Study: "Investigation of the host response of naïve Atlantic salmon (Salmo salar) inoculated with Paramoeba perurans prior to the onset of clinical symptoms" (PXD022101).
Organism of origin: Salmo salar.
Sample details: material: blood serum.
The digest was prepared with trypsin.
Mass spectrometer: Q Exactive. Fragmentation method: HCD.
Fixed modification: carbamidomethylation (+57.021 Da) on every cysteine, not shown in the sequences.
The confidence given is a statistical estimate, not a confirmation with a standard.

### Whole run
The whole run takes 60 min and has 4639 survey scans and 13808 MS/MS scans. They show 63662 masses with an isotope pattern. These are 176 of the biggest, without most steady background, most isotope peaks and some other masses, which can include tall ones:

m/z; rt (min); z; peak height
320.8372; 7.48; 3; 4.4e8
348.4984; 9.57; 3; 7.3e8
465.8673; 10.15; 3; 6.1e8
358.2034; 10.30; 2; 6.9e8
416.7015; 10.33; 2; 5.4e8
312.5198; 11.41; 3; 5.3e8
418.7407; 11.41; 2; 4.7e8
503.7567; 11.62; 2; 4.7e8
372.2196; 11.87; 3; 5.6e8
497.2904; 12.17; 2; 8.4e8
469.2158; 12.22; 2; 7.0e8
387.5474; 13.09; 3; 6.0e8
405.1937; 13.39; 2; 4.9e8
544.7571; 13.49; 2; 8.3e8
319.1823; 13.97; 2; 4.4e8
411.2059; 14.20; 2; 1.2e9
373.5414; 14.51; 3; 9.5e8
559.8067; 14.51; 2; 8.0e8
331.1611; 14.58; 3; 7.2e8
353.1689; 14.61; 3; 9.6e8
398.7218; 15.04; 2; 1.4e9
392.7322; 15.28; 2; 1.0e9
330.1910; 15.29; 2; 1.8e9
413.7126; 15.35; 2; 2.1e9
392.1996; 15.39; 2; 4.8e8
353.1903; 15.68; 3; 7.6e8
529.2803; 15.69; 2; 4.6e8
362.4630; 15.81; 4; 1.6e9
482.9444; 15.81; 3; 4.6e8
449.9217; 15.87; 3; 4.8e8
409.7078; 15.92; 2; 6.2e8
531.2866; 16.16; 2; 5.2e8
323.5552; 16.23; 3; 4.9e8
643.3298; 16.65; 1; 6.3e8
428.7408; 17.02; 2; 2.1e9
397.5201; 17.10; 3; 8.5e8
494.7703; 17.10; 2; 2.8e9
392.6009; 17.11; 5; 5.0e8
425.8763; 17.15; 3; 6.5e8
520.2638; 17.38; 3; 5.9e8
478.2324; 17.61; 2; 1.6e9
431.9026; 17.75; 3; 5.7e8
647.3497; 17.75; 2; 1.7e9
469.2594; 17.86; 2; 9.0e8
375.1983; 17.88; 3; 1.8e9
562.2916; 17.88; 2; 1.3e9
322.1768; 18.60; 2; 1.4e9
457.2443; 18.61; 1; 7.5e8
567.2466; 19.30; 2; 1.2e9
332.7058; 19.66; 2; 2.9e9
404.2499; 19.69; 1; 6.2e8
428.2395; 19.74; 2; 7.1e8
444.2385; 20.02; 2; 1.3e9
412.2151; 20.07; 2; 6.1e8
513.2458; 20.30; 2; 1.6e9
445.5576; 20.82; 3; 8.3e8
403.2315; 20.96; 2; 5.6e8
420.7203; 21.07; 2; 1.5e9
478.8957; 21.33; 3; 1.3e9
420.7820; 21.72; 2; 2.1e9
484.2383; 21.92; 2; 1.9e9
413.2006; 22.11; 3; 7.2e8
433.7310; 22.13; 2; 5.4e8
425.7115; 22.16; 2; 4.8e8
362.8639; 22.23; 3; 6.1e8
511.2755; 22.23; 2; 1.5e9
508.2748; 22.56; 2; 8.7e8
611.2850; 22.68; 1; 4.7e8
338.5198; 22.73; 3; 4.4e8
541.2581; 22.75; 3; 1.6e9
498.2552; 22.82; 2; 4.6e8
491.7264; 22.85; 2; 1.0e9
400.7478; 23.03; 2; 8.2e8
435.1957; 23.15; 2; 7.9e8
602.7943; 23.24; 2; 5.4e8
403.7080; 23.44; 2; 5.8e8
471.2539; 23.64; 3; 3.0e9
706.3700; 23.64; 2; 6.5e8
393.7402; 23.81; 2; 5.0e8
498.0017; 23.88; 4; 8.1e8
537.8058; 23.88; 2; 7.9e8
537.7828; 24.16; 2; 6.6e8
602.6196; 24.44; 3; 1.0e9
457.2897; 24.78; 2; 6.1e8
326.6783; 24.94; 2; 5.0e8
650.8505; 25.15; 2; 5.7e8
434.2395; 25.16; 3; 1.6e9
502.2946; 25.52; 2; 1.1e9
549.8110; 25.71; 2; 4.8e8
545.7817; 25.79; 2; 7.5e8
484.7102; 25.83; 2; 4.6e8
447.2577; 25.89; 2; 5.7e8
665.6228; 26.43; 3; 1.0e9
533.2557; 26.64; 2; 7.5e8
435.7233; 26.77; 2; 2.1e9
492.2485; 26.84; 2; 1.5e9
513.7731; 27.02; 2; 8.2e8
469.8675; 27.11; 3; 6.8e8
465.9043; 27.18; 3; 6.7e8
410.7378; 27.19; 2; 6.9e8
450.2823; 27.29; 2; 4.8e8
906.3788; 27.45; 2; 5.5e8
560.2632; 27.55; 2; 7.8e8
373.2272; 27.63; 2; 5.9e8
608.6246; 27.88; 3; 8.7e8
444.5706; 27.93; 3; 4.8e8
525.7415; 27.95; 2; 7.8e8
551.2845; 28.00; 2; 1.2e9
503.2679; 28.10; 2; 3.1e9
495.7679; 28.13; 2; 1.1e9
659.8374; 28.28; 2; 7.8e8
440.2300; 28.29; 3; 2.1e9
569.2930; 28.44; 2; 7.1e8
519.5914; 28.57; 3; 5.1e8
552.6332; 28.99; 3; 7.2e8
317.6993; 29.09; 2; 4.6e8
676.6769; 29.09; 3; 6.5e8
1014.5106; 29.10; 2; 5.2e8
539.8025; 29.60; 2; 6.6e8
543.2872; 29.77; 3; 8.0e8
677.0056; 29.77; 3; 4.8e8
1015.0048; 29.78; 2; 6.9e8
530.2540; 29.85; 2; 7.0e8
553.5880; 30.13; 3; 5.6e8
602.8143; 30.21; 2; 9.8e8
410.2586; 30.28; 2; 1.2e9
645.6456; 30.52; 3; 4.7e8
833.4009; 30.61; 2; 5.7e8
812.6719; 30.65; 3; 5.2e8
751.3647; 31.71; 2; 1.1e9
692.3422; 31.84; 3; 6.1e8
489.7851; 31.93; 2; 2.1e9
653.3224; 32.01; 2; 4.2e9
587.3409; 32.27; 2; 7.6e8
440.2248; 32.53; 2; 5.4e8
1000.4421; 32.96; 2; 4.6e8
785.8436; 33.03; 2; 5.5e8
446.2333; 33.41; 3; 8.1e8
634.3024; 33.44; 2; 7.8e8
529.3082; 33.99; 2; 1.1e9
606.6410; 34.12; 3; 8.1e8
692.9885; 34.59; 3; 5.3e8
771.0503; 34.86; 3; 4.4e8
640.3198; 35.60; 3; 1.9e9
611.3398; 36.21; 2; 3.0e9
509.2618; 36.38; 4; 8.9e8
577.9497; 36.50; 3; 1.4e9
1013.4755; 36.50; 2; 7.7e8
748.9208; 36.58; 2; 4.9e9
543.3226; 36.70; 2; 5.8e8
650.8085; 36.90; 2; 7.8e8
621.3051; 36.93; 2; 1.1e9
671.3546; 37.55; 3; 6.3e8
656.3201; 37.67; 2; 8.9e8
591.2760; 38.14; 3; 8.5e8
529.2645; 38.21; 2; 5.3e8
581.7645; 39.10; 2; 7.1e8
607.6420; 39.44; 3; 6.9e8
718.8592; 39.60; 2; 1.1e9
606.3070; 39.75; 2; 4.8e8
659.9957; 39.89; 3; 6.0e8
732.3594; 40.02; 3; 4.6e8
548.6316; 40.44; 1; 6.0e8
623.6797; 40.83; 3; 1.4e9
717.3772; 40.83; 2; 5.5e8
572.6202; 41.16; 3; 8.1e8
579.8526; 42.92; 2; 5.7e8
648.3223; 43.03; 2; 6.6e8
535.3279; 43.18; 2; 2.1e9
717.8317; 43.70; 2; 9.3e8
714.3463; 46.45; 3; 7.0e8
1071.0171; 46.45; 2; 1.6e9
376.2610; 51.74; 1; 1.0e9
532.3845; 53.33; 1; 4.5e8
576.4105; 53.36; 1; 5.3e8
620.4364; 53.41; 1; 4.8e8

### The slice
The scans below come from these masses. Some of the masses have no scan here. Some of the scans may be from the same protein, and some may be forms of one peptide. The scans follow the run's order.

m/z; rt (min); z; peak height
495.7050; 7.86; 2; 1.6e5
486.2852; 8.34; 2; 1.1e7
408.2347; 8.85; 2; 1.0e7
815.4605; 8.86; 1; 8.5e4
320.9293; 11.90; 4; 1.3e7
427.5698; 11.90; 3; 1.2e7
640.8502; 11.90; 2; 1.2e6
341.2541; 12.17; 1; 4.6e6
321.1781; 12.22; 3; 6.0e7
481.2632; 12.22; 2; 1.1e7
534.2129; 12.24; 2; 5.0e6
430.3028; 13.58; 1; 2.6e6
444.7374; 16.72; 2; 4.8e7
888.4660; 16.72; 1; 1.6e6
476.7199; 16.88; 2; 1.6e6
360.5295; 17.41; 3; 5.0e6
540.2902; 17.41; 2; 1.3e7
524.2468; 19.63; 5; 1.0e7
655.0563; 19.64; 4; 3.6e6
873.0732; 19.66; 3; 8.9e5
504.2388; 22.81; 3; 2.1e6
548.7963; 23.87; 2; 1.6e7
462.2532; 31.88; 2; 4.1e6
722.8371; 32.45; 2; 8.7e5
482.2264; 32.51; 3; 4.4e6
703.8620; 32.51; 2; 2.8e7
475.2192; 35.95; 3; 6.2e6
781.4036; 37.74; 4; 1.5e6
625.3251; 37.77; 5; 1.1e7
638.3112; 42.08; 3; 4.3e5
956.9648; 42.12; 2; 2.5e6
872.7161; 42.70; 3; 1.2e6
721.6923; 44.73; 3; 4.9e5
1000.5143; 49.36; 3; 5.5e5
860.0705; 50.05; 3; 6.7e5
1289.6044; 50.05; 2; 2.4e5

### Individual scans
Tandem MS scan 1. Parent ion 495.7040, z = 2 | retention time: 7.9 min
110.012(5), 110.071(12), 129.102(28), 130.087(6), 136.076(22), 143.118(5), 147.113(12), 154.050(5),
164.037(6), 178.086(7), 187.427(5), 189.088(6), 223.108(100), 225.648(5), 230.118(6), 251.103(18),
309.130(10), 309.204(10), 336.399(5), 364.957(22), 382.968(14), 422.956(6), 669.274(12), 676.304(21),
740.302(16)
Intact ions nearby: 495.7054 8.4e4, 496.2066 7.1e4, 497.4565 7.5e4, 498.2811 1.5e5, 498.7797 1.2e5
Call: SYASM(+15.99)CQK, 0.90
Protein: complement subcomponent C1r (c1r, A0ABM3DC40)
Peak labels: 223.108 a2, 129.102 y1-H2O, 136.076 imm Y, 676.304 y6-CH4SO, 251.103 b2, 740.302 y6, 669.274 y5, 147.113 y1, 130.087 y1-NH3

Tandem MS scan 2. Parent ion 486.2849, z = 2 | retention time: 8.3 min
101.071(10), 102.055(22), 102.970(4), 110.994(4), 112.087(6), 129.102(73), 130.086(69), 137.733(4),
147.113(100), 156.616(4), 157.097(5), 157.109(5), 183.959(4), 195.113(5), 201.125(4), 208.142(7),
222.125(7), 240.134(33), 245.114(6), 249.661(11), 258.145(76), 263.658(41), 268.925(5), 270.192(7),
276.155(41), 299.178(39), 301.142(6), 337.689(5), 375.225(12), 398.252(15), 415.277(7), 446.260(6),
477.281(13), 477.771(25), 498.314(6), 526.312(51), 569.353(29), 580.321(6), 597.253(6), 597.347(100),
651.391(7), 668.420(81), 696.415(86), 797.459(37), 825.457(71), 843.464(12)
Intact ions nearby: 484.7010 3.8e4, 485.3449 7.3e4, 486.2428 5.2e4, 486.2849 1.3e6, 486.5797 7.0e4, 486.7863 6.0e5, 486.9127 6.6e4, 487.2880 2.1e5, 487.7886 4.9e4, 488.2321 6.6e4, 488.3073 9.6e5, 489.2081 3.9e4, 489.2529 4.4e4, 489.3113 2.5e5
Call: RIQQAVEK, 0.99
Protein: Beta-enolase (ENO3, B5DGQ7)
Peak labels: 147.113 y1, 597.347 b5, 696.415 b6, 668.420 a6, 258.145 y2-H2O, 129.102 y1-H2O, 825.457 b7, 130.086 y1-NH3, 526.312 b4, 263.658 b4(2+), 276.155 y2, 299.178 b5(2+), 797.459 y7-H2O, 569.353 a5, 477.771 precursor-NH3(2+), 102.055 imm E, 398.252 b3, 477.281 precursor-H2O(2+), 375.225 y3, 101.071 imm Q, 270.192 b2, 580.321 b5-NH3, 446.260 y4, 498.314 a4, 112.087 imm R-NH3

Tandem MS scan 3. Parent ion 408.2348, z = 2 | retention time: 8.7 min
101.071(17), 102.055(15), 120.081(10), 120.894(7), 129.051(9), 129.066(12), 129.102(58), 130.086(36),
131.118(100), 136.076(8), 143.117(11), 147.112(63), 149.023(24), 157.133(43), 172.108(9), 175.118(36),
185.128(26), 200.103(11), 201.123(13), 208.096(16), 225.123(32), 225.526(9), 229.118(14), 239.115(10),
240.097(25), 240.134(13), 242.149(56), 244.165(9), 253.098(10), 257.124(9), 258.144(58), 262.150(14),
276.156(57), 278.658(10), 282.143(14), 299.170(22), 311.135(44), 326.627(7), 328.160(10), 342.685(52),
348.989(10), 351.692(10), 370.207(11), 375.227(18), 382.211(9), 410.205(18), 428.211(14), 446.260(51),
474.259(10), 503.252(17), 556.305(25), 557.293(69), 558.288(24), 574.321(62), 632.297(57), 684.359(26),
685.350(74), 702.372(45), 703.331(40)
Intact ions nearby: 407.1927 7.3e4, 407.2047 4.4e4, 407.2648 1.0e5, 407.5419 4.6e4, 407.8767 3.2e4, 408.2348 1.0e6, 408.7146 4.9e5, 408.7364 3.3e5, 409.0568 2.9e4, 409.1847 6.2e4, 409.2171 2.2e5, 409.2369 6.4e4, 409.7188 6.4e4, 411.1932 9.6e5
Against scan 2, this peptide measures about 156.10 Da lighter. The peaks in common include scan 2's y1, y2, y3 and y4. Shifted by that mass: scan 2's b3 to 242.149 (b2 here), b4 to 370.207 (b3 here).
Call: IQQAVEK, 0.99
Protein: Beta-enolase (ENO3, B5DGQ7)
Peak labels: 685.350 y6-NH3, 557.293 y5-NH3, 147.112 y1, 574.321 y5, 129.102 y1-H2O, 258.144 y2-H2O, 276.156 y2, 242.149 b2, 342.685 y6-H2O(2+), 446.260 y4, 702.372 y6, 130.086 y1-NH3, 225.123 b2-NH3, 684.359 y6-H2O, 556.305 y5-H2O, 299.170 int QAV, 375.227 y3, 101.071 imm Q, 102.055 imm E, 229.118 int VE, 428.211 int QAVE, 201.123 int VE-CO, 370.207 b3, 200.103 int QA, 328.160 int QQA, 278.658 y5-H2O(2+), 351.692 y6(2+), 257.124 int QQ, 172.108 int QA-CO

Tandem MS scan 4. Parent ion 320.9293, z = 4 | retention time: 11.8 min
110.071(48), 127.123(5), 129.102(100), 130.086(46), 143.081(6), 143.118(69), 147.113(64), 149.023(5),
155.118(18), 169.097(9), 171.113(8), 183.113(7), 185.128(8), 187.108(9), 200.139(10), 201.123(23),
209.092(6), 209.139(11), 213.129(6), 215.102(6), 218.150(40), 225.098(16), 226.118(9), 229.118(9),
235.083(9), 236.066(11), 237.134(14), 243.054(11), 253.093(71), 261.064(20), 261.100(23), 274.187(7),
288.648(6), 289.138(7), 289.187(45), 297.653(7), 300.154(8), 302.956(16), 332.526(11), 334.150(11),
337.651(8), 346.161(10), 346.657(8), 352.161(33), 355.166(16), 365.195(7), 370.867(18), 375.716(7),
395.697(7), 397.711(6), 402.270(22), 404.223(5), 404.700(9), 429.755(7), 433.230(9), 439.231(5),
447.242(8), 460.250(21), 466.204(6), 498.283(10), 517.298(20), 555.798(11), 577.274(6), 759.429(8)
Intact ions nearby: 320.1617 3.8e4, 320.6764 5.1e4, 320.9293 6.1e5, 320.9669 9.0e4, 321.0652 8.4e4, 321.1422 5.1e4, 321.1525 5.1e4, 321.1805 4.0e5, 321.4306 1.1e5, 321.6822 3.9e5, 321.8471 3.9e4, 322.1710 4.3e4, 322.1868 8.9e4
Call: AVDHVNKDIAAK, 0.99
Protein: Beta-enolase (ENO3, B5DGQ7)
Peak labels: 129.102 y1-H2O, 253.093 int DH, 143.118 a2, 147.113 y1, 110.071 imm H, 130.086 y1-NH3, 289.187 y3, 218.150 y2, 352.161 int VDH, 201.123 y2-NH3, 402.270 y4, 517.298 y5, 370.867 y10(3+), 225.098 int DH-CO, 237.134 int HV, 332.526 y9(3+), 555.798 y10(2+), 209.139 int HV-CO, 498.283 y9(2+), 200.139 y2-H2O, 187.108 int VD-CO, 229.118 int DI, 171.113 b2, 300.154 int DIA, 759.429 y7, 185.128 int IA, 429.755 y8(2+), 466.204 int DHVN, 143.081 int AA, 215.102 int VD

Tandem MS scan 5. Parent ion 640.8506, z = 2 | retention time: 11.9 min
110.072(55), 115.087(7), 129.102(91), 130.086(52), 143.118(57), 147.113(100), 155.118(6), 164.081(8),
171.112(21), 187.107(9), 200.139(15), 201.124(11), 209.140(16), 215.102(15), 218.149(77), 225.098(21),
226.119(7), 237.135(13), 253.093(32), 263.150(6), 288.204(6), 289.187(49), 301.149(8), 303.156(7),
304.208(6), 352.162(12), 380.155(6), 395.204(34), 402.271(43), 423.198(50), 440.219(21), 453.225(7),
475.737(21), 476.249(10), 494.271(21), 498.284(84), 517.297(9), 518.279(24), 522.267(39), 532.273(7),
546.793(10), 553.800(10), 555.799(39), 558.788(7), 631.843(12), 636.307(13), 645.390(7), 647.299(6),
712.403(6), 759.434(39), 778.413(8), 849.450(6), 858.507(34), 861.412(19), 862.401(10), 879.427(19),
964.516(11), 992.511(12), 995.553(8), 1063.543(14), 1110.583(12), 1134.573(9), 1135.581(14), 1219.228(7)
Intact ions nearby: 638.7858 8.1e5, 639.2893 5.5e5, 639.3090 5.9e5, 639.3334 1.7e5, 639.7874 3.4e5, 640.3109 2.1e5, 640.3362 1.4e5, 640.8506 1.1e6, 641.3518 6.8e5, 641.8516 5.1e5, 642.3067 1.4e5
Same neutral mass as scan 4, in a different charge state and at about the same time. Recurring here: that scan's y1, y2, y3, y4, y5, y7, y9(2+) and y10(2+).
Call: AVDHVNKDIAAK, 0.99
Protein: Beta-enolase (ENO3, B5DGQ7)
Peak labels: 147.113 y1, 129.102 y1-H2O, 498.284 y9(2+), 218.149 y2, 143.118 a2, 110.072 imm H, 130.086 y1-NH3, 423.198 b4, 289.187 y3, 402.271 y4, 555.799 y10(2+), 522.267 b5, 759.434 y7, 858.507 y8, 395.204 a4, 253.093 int DH, 225.098 int DH-CO, 440.219 b8(2+), 494.271 a5, 171.112 b2, 879.427 b8, 861.412 b8-H2O, 209.140 int HV-CO, 200.139 y2-H2O, 215.102 int VD, 1063.543 b10, 237.135 int HV, 636.307 b6, 1110.583 y10, 352.162 int VDH, 992.511 b9, 631.843 precursor-H2O(2+), 964.516 a9, 201.124 y2-NH3, 862.401 b8-NH3, 546.793 y10-H2O(2+), 517.297 y5, 1134.573 b11, 187.107 int VD-CO, 995.553 y9, 645.390 y6, 558.788 b11-H2O(2+), 532.273 b10(2+)

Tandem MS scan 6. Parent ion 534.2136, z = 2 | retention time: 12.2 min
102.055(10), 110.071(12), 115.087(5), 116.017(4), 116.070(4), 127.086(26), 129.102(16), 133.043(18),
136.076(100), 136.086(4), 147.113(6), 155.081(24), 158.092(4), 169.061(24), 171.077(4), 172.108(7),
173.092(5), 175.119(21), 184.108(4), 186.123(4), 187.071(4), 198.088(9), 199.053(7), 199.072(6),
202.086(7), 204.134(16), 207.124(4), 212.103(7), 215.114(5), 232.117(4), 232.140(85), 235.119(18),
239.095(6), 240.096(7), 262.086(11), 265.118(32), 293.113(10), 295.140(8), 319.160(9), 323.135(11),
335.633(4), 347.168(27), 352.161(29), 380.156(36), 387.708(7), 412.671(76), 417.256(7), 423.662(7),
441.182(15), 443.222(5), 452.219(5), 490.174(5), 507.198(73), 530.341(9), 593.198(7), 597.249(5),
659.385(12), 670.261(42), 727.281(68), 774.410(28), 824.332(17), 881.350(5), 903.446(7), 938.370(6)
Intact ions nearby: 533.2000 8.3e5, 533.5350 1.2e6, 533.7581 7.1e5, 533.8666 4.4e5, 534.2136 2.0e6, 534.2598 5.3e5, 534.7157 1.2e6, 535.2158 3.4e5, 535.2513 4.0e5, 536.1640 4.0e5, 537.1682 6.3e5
Call: EGGPGYCDGR, 0.99
Protein: Scavenger receptor cysteine-rich type 1 protein M130 isoform X1 (LOC106570622, A0A1S3M5V7)
Peak labels: 136.076 imm Y, 232.140 y2, 412.671 y7(2+), 507.198 y4, 727.281 y6, 670.261 y5, 380.156 b5-H2O, 347.168 y3, 127.086 int GP-CO, 155.081 int GP, 169.061 b2-H2O, 175.119 y1, 133.043 imm C(cam), 824.332 y7, 441.182 y8(2+), 323.135 b4-H2O, 102.055 a1, 593.198 int PGYCD, 212.103 int GGP, 938.370 y9, 881.350 y8, 215.114 y2-NH3, 490.174 y4-NH3, 187.071 b2, 158.092 y1-NH3, 335.633 y5(2+)

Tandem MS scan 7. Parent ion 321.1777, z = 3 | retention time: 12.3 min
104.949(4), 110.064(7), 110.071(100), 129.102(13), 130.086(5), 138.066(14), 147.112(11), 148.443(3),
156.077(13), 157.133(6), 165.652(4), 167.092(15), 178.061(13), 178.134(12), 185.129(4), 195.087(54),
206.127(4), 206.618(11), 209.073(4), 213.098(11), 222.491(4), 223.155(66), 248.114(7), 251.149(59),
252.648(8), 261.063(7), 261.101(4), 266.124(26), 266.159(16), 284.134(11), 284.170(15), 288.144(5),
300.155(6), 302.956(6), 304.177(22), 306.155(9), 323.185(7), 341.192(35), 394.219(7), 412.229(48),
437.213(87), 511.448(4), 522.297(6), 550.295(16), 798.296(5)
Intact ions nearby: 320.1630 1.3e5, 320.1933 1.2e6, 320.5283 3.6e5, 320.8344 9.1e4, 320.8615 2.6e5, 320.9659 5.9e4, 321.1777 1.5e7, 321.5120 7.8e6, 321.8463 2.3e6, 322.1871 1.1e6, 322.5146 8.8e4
Call: HIADLAGHK, 0.99
Protein: Beta-enolase (ENO3, B5DGQ7)
Peak labels: 110.071 imm H, 437.213 b4, 223.155 a2, 251.149 b2, 195.087 int GH, 412.229 y4, 341.192 y3, 266.124 int AGH, 304.177 b3-H2O, 550.295 b5, 266.159 y2-H2O, 167.092 int GH-CO, 284.170 y2, 129.102 y1-H2O, 206.618 y4(2+), 147.112 y1, 394.219 y4-H2O, 300.155 int IAD, 157.133 int IA-CO, 130.086 y1-NH3, 185.129 int IA

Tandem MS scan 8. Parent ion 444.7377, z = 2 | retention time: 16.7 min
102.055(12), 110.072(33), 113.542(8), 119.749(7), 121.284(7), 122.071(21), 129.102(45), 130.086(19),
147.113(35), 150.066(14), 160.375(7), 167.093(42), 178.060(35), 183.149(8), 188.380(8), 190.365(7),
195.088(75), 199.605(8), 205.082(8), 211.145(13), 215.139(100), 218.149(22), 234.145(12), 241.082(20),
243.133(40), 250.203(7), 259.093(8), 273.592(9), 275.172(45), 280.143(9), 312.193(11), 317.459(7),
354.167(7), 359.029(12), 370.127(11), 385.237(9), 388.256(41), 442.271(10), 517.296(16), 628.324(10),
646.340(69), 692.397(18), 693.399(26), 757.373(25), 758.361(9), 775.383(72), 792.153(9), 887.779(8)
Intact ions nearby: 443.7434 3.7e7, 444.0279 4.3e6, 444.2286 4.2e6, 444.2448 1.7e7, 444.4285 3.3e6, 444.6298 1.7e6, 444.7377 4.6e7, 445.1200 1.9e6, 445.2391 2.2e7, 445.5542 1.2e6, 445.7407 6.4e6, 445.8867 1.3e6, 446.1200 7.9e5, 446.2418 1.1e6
Call: IEEELGAK, 0.99
Protein: Beta-enolase (ENO3, B5DGQ7)
Peak labels: 215.139 a2, 775.383 y7, 646.340 y6, 129.102 y1-H2O, 275.172 y3, 388.256 y4, 243.133 b2, 147.113 y1, 757.373 y7-H2O, 218.149 y2, 241.082 int EE-H2O, 130.086 y1-NH3, 517.296 y5, 102.055 imm E, 628.324 y6-H2O, 758.361 y7-NH3, 259.093 int EE, 354.167 b3-H2O

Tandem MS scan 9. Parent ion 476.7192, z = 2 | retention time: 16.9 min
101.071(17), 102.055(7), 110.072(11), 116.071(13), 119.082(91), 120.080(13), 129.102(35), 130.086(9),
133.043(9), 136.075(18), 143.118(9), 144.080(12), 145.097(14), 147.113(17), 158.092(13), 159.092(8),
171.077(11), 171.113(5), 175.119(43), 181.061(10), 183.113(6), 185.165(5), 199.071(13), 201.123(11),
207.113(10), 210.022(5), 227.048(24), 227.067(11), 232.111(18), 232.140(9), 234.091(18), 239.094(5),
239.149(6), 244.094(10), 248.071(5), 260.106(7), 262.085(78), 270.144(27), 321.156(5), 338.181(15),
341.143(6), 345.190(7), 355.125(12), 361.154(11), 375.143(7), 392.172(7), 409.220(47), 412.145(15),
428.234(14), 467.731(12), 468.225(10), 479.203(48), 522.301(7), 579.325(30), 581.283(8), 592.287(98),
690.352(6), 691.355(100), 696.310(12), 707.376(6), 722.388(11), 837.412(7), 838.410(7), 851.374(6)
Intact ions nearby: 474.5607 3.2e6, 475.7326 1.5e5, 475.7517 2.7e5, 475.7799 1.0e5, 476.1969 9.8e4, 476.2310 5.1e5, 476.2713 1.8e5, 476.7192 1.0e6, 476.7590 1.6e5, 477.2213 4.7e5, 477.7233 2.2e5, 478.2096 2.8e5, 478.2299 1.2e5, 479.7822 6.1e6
Call: TCVLSCGR, 0.99
Protein: a variant or close relative of complement subcomponent C1r (c1r, A0ABM3DC40)
Peak labels: 691.355 y6, 592.287 y5, 262.085 b2, 479.203 y4, 175.119 y1, 234.091 a2, 158.092 y1-NH3, 361.154 b3, 232.140 y2, 133.043 imm C(cam), 392.172 y3, 375.143 y3-NH3

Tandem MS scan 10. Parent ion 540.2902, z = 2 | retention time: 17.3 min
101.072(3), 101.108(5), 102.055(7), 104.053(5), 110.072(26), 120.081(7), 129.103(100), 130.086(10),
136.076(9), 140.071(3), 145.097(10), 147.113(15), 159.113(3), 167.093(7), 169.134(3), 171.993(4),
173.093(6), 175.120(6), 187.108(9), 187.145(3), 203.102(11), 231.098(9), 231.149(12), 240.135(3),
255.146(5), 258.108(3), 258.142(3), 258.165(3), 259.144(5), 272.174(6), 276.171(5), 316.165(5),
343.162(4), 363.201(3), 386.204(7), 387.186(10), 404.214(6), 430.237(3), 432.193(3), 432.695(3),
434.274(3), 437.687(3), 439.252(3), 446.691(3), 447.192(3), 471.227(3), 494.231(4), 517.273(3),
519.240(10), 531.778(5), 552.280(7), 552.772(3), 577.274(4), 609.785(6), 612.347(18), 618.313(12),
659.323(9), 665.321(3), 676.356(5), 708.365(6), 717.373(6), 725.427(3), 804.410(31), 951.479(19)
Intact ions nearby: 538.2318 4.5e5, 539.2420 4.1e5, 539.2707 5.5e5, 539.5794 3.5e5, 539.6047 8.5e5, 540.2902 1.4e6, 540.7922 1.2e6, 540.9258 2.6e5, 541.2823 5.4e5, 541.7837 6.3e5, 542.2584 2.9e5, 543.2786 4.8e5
Call: KFSVVDQEK, 0.99
Protein: Beta-enolase (ENO3, B5DGQ7)
Peak labels: 129.103 y1-H2O, 804.410 b7, 951.479 y8, 147.113 y1, 618.313 y5, 130.086 y1-NH3, 387.186 y3-NH3, 519.240 y4, 120.081 imm F, 386.204 y3-H2O, 102.055 imm E, 717.373 y6, 404.214 y3, 531.778 precursor-NH3(2+), 676.356 b6, 101.108 a1, 259.144 b2-NH3, 276.171 b2, 343.162 int VDQ, 101.072 imm Q, 363.201 b3, 258.165 b2-H2O, 258.142 y2-H2O

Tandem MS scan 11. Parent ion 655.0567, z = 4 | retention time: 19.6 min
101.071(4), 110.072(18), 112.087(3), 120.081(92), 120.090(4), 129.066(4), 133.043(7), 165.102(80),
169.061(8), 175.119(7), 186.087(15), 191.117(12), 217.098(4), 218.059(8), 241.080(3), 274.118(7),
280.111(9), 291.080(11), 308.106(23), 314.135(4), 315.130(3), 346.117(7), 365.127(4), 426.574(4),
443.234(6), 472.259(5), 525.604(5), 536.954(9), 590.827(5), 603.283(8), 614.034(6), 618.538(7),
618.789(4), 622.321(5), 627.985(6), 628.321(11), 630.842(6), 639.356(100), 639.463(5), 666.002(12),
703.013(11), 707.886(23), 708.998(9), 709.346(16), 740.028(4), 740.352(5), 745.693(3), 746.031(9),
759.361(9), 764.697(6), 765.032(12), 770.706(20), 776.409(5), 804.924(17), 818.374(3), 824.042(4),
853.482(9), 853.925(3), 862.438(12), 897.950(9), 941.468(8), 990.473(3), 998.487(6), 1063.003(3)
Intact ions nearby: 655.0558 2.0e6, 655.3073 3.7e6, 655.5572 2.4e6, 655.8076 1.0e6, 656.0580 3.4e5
Call: FCGQENSADGHHPGNRPLLSPGNR, 0.99
Protein: complement subcomponent C1r (c1r, A0ABM3DC40)
Peak labels: 639.356 y12(2+), 120.081 imm F, 308.106 b2, 707.886 y13(2+), 770.706 y22(3+), 110.072 imm H, 804.924 y15(2+), 186.087 int GQ, 666.002 y19(3+), 862.438 y16(2+), 628.321 y18(3+) isotope, 536.954 y15(3+), 897.950 y17(2+), 853.482 y8, 280.111 a2, 218.059 int CG, 941.468 y18(2+), 175.119 y1, 133.043 imm C(cam), 346.117 int CGQ, 630.842 y12-NH3(2+), 627.985 y18(3+), 443.234 y4, 998.487 y19(2+), 590.827 y11(2+), 776.409 y14(2+), 472.259 y13(3+), 824.042 y23(3+), 101.071 imm Q, 365.127 b3, 426.574 y12(3+), 112.087 imm R-NH3, 853.925 y16-NH3(2+), 315.130 int GQE, 1063.003 y20(2+)

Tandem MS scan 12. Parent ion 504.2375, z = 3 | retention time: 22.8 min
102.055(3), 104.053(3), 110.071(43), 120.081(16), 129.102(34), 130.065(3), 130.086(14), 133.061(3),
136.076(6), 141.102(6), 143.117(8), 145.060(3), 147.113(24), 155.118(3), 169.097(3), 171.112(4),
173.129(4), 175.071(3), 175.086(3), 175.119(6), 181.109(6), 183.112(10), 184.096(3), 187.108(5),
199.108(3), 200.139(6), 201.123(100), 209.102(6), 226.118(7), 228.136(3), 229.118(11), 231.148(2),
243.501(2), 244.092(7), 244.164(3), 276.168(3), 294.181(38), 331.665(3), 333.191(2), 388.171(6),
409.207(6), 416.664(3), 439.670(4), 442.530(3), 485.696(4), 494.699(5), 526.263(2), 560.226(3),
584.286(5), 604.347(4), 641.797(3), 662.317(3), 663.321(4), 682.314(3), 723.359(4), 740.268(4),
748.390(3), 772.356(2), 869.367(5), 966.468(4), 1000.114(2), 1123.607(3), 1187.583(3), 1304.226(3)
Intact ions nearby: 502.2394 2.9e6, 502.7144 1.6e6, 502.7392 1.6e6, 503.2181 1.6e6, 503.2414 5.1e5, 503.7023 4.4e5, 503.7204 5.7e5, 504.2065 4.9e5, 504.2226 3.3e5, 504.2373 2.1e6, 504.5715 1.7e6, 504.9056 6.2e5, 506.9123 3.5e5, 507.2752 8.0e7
Call: DLDSNKDNTVDFK, 0.99
Protein: Protein S100 (LOC106588176, A0A1S3PXD9)
Peak labels: 201.123 a2, 294.181 y2, 129.102 y1-H2O, 147.113 y1, 120.081 imm F, 130.086 y1-NH3, 229.118 b2, 409.207 y3, 584.286 y10(2+), 723.359 y6, 641.797 y11(2+), 276.168 y2-H2O

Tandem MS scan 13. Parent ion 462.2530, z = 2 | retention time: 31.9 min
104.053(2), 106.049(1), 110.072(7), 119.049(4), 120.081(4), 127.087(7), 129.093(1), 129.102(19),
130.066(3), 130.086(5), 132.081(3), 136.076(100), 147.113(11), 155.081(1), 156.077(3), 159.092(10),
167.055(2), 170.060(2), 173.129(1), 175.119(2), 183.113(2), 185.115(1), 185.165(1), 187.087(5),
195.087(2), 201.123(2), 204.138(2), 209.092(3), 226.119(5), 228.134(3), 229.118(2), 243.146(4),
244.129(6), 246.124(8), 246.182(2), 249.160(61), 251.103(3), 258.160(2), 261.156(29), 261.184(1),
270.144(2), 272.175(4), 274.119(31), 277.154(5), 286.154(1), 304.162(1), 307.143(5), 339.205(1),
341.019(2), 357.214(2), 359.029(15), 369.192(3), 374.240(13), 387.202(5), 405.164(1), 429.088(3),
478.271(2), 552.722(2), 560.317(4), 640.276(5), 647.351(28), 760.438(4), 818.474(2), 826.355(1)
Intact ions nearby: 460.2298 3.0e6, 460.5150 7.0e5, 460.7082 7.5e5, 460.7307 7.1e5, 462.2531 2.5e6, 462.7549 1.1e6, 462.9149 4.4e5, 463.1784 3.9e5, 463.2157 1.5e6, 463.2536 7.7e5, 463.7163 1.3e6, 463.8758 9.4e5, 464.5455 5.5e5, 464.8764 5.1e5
Call: YISWINK, 0.99
Protein: complement subcomponent C1r (c1r, A0ABM3DC40)
Peak labels: 136.076 imm Y, 249.160 a2, 274.119 int SW, 261.156 y2, 647.351 y5, 129.102 y1-H2O, 374.240 y3, 147.113 y1, 159.092 imm W, 246.124 int SW-CO, 244.129 y2-NH3, 130.086 y1-NH3, 277.154 b2, 387.202 int ISW, 760.438 y6, 243.146 y2-H2O, 560.317 y4, 369.192 int ISW-H2O, 228.134 int IN, 201.123 int IS, 357.214 y3-NH3, 183.113 int IS-H2O, 173.129 int IS-CO

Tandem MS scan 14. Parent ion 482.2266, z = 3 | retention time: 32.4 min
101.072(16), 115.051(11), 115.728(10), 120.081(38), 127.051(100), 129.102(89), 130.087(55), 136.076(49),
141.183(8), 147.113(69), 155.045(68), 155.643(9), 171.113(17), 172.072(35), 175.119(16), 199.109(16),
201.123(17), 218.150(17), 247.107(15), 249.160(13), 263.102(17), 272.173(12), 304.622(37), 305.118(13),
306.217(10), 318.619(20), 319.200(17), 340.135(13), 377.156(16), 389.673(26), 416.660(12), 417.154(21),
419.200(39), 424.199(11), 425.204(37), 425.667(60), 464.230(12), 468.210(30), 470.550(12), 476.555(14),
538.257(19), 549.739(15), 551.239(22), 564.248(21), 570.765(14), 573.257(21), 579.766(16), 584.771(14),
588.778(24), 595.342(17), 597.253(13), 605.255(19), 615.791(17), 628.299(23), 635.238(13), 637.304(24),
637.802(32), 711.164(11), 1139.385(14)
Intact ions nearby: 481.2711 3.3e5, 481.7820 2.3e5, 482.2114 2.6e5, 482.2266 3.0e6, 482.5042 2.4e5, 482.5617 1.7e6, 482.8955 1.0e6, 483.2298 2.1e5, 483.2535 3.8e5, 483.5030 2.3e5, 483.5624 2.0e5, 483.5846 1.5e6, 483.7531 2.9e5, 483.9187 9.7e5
Call: GNPTVEVDLYTAK with a calcium ion in place of two protons (+37.947 Da) (unlocalised), 0.90
Protein: Beta-enolase (ENO3, B5DGQ7)
Peak labels: 129.102 y1-H2O, 147.113 y1, 155.045 b2-NH3, 130.087 y1-NH3, 136.076 imm Y, 425.204 y11(3+), 172.072 b2, 637.802 y11(2+) isotope, 637.304 y11(2+), 588.778 y10(2+), 628.299 y11-H2O(2+), 538.257 y9(2+), 595.342 y5, 218.150 y2, 201.123 y2-NH3, 319.200 y3, 476.555 precursor-NH3(3+), 424.199 y7(2+)

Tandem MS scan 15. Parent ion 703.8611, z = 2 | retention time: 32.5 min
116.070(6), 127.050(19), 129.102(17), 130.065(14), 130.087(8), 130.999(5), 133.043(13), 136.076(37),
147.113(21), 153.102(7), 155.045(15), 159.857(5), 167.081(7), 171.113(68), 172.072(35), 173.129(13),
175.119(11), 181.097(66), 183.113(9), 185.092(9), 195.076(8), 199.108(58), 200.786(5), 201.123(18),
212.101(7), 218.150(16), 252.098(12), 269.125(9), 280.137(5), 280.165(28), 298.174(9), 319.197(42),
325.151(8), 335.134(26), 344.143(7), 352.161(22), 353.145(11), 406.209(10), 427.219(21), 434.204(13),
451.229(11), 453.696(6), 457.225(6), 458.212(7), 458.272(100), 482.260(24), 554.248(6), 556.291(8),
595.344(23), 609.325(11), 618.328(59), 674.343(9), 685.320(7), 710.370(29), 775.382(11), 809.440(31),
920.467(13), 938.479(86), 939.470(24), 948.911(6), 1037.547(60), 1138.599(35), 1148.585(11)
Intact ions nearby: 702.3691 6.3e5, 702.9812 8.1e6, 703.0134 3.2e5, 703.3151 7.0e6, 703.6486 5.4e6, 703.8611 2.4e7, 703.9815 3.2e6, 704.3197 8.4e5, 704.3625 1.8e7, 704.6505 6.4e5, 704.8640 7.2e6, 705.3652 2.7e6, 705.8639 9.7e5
Relative to scan 14, this peptide measures about 37.95 Da lighter. Shared peaks include scan 14's b2, y1, y2, y3 and y5. Shifted by that mass, divided by the ion's charge: scan 14's y11(2+) to 618.328.
Call: GNPTVEVDLYTAK, 0.99
Protein: Beta-enolase (ENO3, B5DGQ7)
Peak labels: 938.479 y8, 171.113 int PT-CO, 181.097 int PT-H2O, 1037.547 y9, 618.328 y11(2+), 199.108 int PT, 319.197 y3, 136.076 imm Y, 172.072 b2, 1138.599 y10, 809.440 y7, 710.370 y6, 280.165 int PTV-H2O, 482.260 y4, 595.344 y5, 352.161 b4-H2O, 147.113 y1, 427.219 int PTVE, 201.123 y2-NH3, 129.102 y1-H2O, 218.150 y2, 155.045 b2-NH3, 920.467 y8-H2O, 252.098 b3-NH3, 353.145 b4-NH3, 609.325 y11-H2O(2+), 451.229 b5-H2O, 298.174 int PTV, 269.125 b3, 130.087 y1-NH3, 344.143 int EVD, 212.101 int NP

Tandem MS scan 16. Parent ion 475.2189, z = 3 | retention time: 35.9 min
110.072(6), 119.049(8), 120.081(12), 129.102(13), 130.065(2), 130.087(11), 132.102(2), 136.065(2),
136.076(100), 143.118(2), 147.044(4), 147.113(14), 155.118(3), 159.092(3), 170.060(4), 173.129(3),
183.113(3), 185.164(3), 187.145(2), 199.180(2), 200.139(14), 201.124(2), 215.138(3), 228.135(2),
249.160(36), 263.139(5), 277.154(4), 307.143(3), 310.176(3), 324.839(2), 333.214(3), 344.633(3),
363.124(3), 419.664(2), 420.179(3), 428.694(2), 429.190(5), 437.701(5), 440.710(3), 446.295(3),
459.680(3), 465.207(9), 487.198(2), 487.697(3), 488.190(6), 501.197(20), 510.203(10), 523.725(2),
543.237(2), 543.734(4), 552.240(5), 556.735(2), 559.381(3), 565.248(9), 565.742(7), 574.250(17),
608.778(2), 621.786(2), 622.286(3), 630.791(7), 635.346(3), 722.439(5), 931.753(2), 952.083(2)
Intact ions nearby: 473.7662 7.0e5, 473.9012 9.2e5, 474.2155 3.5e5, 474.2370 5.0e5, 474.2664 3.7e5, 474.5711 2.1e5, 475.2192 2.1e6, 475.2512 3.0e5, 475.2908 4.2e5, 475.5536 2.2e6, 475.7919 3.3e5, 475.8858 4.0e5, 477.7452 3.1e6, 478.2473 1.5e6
Call: YITGDQLGDLYK and a calcium ion in place of two protons (+37.947 Da), position not fixed by the fragments, 0.90
Protein: Beta-enolase (ENO3, B5DGQ7)
Peak labels: 136.076 imm Y, 249.160 a2, 574.250 y10(2+), 147.113 y1, 129.102 y1-H2O, 130.087 y1-NH3, 565.248 y10-H2O(2+), 565.742 y10-NH3(2+), 630.791 y11(2+), 429.190 y7-NH3(2+), 437.701 y7(2+), 277.154 b2, 215.138 int IT, 622.286 y11-NH3(2+), 310.176 y2, 621.786 y11-H2O(2+), 523.725 y9(2+), 428.694 y7-H2O(2+), 187.145 int IT-CO

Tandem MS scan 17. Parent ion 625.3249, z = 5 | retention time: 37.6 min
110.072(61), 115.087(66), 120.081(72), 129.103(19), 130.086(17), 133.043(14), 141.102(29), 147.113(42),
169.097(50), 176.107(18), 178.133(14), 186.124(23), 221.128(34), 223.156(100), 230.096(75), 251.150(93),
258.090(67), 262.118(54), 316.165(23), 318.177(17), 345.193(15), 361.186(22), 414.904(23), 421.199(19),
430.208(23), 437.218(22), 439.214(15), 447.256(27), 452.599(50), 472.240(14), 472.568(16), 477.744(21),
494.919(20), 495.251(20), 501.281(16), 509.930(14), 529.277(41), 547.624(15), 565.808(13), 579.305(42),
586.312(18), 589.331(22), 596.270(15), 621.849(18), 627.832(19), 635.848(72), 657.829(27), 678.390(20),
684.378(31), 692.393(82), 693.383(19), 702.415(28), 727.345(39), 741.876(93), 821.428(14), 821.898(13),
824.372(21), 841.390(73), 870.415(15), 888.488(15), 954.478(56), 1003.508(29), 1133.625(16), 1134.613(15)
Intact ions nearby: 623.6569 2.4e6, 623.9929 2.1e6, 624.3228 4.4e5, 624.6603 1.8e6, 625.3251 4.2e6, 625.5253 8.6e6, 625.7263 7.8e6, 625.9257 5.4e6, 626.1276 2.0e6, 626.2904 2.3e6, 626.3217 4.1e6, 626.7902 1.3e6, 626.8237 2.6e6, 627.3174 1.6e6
Relative to scan 7, the neutral mass is about 2161.08 Da heavier. Shared peaks include that scan's b2, b4 and y1.
Call: HIADLAGHKDVILPCPAFNVINGGSHAGNK, 0.90
Protein: Beta-enolase (ENO3, B5DGQ7)
Peak labels: 223.156 a2, 741.876 y15(2+), 251.150 b2, 692.393 b13(2+), 230.096 int PC-CO, 841.390 y9, 635.848 b12(2+), 120.081 imm F, 258.090 int PC, 110.072 imm H, 954.478 y10, 262.118 int FN, 169.097 int PA, 147.113 y1, 579.305 b11(2+), 529.277 int PAFNV, 727.345 y8, 141.102 int PA-CO, 657.829 y13(2+), 430.208 int PAFN, 316.165 int PAF, 437.218 b4, 361.186 int FNV, 477.744 y10(2+), 824.372 y9-NH3, 495.251 y15(3+) isotope, 494.919 y15(3+), 421.199 y9(2+), 129.103 y1-H2O, 318.177 y3, 130.086 y1-NH3, 547.624 b15(3+), 870.415 y17(2+), 596.270 y6-NH3, 133.043 imm C(cam), 821.898 y16(2+)

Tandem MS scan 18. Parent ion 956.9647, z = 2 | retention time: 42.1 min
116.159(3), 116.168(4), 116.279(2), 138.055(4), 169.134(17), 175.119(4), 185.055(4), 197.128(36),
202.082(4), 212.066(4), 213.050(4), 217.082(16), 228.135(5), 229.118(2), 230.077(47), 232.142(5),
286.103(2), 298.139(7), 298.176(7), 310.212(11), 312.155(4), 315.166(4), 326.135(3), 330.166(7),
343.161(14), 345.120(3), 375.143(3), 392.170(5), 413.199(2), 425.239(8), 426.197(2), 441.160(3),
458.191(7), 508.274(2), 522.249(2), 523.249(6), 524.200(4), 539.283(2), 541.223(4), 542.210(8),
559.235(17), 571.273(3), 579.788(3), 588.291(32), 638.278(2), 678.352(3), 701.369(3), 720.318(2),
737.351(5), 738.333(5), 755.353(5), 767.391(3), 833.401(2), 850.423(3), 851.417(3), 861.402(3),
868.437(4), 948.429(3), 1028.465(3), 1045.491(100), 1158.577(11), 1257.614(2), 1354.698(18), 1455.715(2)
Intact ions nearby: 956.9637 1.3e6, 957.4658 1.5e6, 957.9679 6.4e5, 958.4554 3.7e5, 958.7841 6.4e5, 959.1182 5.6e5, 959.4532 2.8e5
Call: DNLDTPVIPSCIPVCGR, 0.99
Protein: complement subcomponent C1r (c1r, A0ABM3DC40)
Peak labels: 1045.491 y9, 230.077 b2, 197.128 int PV, 588.291 y5, 1354.698 y12, 559.235 b5, 169.134 int PV-CO, 217.082 int DT, 343.161 b3, 310.212 int PVI, 1158.577 y10, 542.210 b5-NH3, 330.166 int LDT, 298.176 int TPV, 458.191 b4, 523.249 y9(2+), 737.351 b7-H2O, 228.135 int NL, 232.142 y2, 738.333 b7-NH3, 392.170 y3, 755.353 b7, 175.119 y1, 312.155 int LDT-H2O, 213.050 b2-NH3, 868.437 b8, 315.166 a3, 202.082 a2, 212.066 b2-H2O, 541.223 b5-H2O, 851.417 b8-NH3, 571.273 y5-NH3, 326.135 b3-NH3, 701.369 y6, 579.788 y10(2+), 441.160 b4-NH3, 948.429 y8, 375.143 y3-NH3, 1028.465 y9-NH3, 850.423 b8-H2O, 861.402 y7, 345.120 int PSC, 638.278 b6-H2O, 413.199 int DTPV, 229.118 int LD

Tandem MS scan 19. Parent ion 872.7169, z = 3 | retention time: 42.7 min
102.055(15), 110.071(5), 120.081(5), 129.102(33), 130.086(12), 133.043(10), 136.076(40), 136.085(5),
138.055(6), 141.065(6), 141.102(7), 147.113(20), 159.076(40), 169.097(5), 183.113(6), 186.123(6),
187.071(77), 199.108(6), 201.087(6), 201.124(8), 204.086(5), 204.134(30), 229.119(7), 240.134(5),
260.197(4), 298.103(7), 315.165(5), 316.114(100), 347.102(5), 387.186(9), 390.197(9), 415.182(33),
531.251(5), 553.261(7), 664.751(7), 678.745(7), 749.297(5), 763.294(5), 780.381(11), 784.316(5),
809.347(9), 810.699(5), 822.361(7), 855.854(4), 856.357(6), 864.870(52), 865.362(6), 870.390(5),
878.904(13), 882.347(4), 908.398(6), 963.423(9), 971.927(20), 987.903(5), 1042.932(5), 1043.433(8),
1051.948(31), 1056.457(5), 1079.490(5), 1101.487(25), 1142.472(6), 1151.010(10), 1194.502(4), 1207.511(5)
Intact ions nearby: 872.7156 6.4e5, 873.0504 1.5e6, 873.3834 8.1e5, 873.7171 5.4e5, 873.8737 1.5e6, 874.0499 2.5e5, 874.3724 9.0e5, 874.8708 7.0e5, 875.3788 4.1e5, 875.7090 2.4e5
Call: not identified

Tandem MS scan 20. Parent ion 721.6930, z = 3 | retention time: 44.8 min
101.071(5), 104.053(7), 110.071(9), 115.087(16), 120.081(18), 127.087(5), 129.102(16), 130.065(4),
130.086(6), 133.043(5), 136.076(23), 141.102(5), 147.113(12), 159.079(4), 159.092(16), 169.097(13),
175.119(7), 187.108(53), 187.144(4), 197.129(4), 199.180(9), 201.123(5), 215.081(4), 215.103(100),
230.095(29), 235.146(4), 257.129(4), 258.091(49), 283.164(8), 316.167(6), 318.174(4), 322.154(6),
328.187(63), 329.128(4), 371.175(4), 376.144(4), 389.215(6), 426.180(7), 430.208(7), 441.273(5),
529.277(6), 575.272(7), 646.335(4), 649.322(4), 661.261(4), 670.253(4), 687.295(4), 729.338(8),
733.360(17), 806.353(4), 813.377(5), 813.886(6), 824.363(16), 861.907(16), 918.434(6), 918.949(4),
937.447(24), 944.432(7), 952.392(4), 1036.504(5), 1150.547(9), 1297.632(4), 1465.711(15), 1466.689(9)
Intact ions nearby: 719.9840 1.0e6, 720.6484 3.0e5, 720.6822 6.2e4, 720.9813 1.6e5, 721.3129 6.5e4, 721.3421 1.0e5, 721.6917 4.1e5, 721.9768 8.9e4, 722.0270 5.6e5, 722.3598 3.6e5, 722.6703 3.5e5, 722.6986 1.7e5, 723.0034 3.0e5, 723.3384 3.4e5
Call: DVILPCPAFNVIN(-17.03)GGSHAGNK, 0.70
Protein: Beta-enolase (ENO3, B5DGQ7), if the peptide is right
Peak labels: 215.103 b2, 328.187 b3, 187.108 a2, 258.091 int PC, 230.095 int PC-CO, 937.447 y10, 120.081 imm F, 733.360 y15(2+), 129.102 y1-H2O, 824.363 y9, 861.907 y17(2+), 1465.711 y15, 169.097 int PA, 147.113 y1, 1150.547 y12, 110.071 imm H, 426.180 int PCPA, 430.208 int PAFN, 918.434 y18(2+), 316.167 int PAF, 130.086 y1-NH3, 529.277 int PAFNV, 389.215 y4, 133.043 imm C(cam), 441.273 b4, 813.377 y16(2+), 141.102 int PA-CO, 1036.504 y11, 329.128 int CPA, 371.175 int LPC, 687.295 int PCPAFN, 806.353 y9-H2O, 318.174 y3, 1297.632 y13, 649.322 y13(2+)

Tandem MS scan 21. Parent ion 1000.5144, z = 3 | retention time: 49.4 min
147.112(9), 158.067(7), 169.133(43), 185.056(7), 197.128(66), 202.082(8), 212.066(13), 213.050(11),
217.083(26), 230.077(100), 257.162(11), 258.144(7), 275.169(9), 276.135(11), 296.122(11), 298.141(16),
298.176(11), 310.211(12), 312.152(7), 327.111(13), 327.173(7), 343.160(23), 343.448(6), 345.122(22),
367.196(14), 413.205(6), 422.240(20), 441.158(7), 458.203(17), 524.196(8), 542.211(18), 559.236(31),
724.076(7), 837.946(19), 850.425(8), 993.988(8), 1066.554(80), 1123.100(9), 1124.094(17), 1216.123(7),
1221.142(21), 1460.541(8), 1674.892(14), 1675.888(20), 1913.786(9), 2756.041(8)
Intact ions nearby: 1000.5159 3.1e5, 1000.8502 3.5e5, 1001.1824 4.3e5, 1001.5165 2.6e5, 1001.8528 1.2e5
Compared with scan 18, this peptide measures about 1086.61 Da heavier. The peaks in common include scan 18's b2, b3 and b5. Moved by the same mass, divided by the ion's charge: scan 18's y5 to 1674.892 (y15 here), y9(2+) to 1066.554 (y19(2+) here), y10(2+) to 1123.100 (y20(2+) here).
Call: DNLDTPVIPSCIPVCGRPTVSLSVFQK, 0.90
Protein: complement subcomponent C1r (c1r, A0ABM3DC40)
Peak labels: 230.077 b2, 1066.554 y19(2+), 197.128 int PV, 169.133 int PV-CO, 559.236 b5, 217.083 int DT, 343.160 b3, 345.122 int PSC, 1221.142 y22(2+), 1675.888 y15 isotope, 422.240 y3, 837.946 y15(2+), 542.211 b5-NH3, 458.203 int IPSC, 1674.892 y15, 327.111 int PSC-H2O, 212.066 b2-H2O, 310.211 int PVI, 298.176 int TPV, 257.162 y2-H2O, 276.135 int FQ, 213.050 b2-NH3, 1123.100 y20(2+), 147.112 y1, 275.169 y2, 850.425 b8-H2O, 202.082 a2, 258.144 y2-NH3, 441.158 b4-NH3, 413.205 int DTPV

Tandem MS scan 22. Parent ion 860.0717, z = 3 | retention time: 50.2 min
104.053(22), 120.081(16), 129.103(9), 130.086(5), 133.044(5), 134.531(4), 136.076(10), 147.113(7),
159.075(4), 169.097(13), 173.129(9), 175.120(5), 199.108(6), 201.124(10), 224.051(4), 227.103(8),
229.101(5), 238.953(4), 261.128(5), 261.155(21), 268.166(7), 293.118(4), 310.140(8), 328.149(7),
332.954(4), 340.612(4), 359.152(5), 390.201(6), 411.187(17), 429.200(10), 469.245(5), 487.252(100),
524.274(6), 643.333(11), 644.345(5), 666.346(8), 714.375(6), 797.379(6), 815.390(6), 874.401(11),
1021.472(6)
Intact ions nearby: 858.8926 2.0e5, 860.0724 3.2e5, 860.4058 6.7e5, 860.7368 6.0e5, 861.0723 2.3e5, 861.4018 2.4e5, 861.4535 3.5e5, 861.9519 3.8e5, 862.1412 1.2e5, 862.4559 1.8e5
Call: AAMPTETIPALTDNMFCAGVPEGGK, 0.90
Protein: complement subcomponent C1r (c1r, A0ABM3DC40)
Peak labels: 487.252 y5, 104.053 imm M, 261.155 y3, 120.081 imm F, 169.097 int PA, 643.333 y7, 874.401 y9, 429.200 y9-NH3(2+), 129.103 y1-H2O, 310.140 int PTE-H2O, 227.103 int PE, 147.113 y1, 328.149 int PTE, 1021.472 y10, 199.108 int PT, 390.201 y4, 797.379 b8-H2O, 815.390 b8, 714.375 y8, 469.245 y5-H2O, 133.044 imm C(cam), 229.101 int MP, 130.086 y1-NH3

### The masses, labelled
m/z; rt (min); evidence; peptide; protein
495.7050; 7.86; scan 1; SYASM(+15.99)CQK; c1r
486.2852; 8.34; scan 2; RIQQAVEK; ENO3
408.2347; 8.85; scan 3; IQQAVEK; ENO3
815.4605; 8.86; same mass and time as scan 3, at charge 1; IQQAVEK; ENO3
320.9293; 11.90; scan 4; AVDHVNKDIAAK; ENO3
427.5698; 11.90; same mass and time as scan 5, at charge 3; AVDHVNKDIAAK; ENO3
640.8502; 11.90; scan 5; AVDHVNKDIAAK; ENO3
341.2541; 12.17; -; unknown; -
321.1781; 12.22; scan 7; HIADLAGHK; ENO3
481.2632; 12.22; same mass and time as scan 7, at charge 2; HIADLAGHK; ENO3
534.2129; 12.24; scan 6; EGGPGYCDGR; Scavenger receptor cysteine-rich type 1 protein M130 isoform X1 (A0A1S3M5V7)
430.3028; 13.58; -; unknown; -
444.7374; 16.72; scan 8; IEEELGAK; ENO3
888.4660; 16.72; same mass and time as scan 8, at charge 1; IEEELGAK; ENO3
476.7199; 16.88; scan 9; TCVLSCGR; a variant or close relative of c1r
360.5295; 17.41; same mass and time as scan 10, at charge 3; KFSVVDQEK; ENO3
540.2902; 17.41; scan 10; KFSVVDQEK; ENO3
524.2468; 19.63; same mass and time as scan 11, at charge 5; FCGQENSADGHHPGNRPLLSPGNR; c1r
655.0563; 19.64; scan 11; FCGQENSADGHHPGNRPLLSPGNR; c1r
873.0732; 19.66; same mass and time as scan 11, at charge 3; FCGQENSADGHHPGNRPLLSPGNR; c1r
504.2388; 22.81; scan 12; DLDSNKDNTVDFK; Protein S100 (A0A1S3PXD9)
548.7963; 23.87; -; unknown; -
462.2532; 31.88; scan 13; YISWINK; c1r
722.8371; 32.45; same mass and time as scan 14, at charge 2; GNPTVEVDLYTAK with a calcium ion in place of two protons (+37.947 Da); the site is not settled; ENO3
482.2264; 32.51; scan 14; GNPTVEVDLYTAK + a calcium ion in place of two protons (+37.947 Da) (site open); ENO3
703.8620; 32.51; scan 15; GNPTVEVDLYTAK; ENO3
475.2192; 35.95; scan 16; YITGDQLGDLYK + a calcium ion in place of two protons (+37.947 Da) (site open); ENO3
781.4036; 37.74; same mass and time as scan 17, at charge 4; HIADLAGHKDVILPCPAFNVINGGSHAGNK; ENO3
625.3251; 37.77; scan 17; HIADLAGHKDVILPCPAFNVINGGSHAGNK; ENO3
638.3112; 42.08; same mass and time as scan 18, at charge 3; DNLDTPVIPSCIPVCGR; c1r
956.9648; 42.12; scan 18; DNLDTPVIPSCIPVCGR; c1r
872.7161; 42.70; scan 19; unknown; -
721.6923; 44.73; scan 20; DVILPCPAFNVIN(-17.03)GGSHAGNK (uncertain); ENO3, if the peptide is right
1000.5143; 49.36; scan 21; DNLDTPVIPSCIPVCGRPTVSLSVFQK; c1r
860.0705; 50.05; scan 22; AAMPTETIPALTDNMFCAGVPEGGK; c1r
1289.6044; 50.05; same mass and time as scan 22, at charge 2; AAMPTETIPALTDNMFCAGVPEGGK; c1r

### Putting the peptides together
- Scans 1, 9, 11, 13, 18, 21 and 22: 7 peptides of complement subcomponent C1r (c1r, A0ABM3DC40) or of its close relatives.
- Scans 2, 3, 4, 5, 7, 8, 10, 14, 15, 16 and 17: 9 peptides of Beta-enolase (ENO3, B5DGQ7). These scans cover residues 16-28, 65-76, 81-89, 133-162, 270-281, 327-334 and 413-420 of its 434 residues. Scan 20 may belong here too.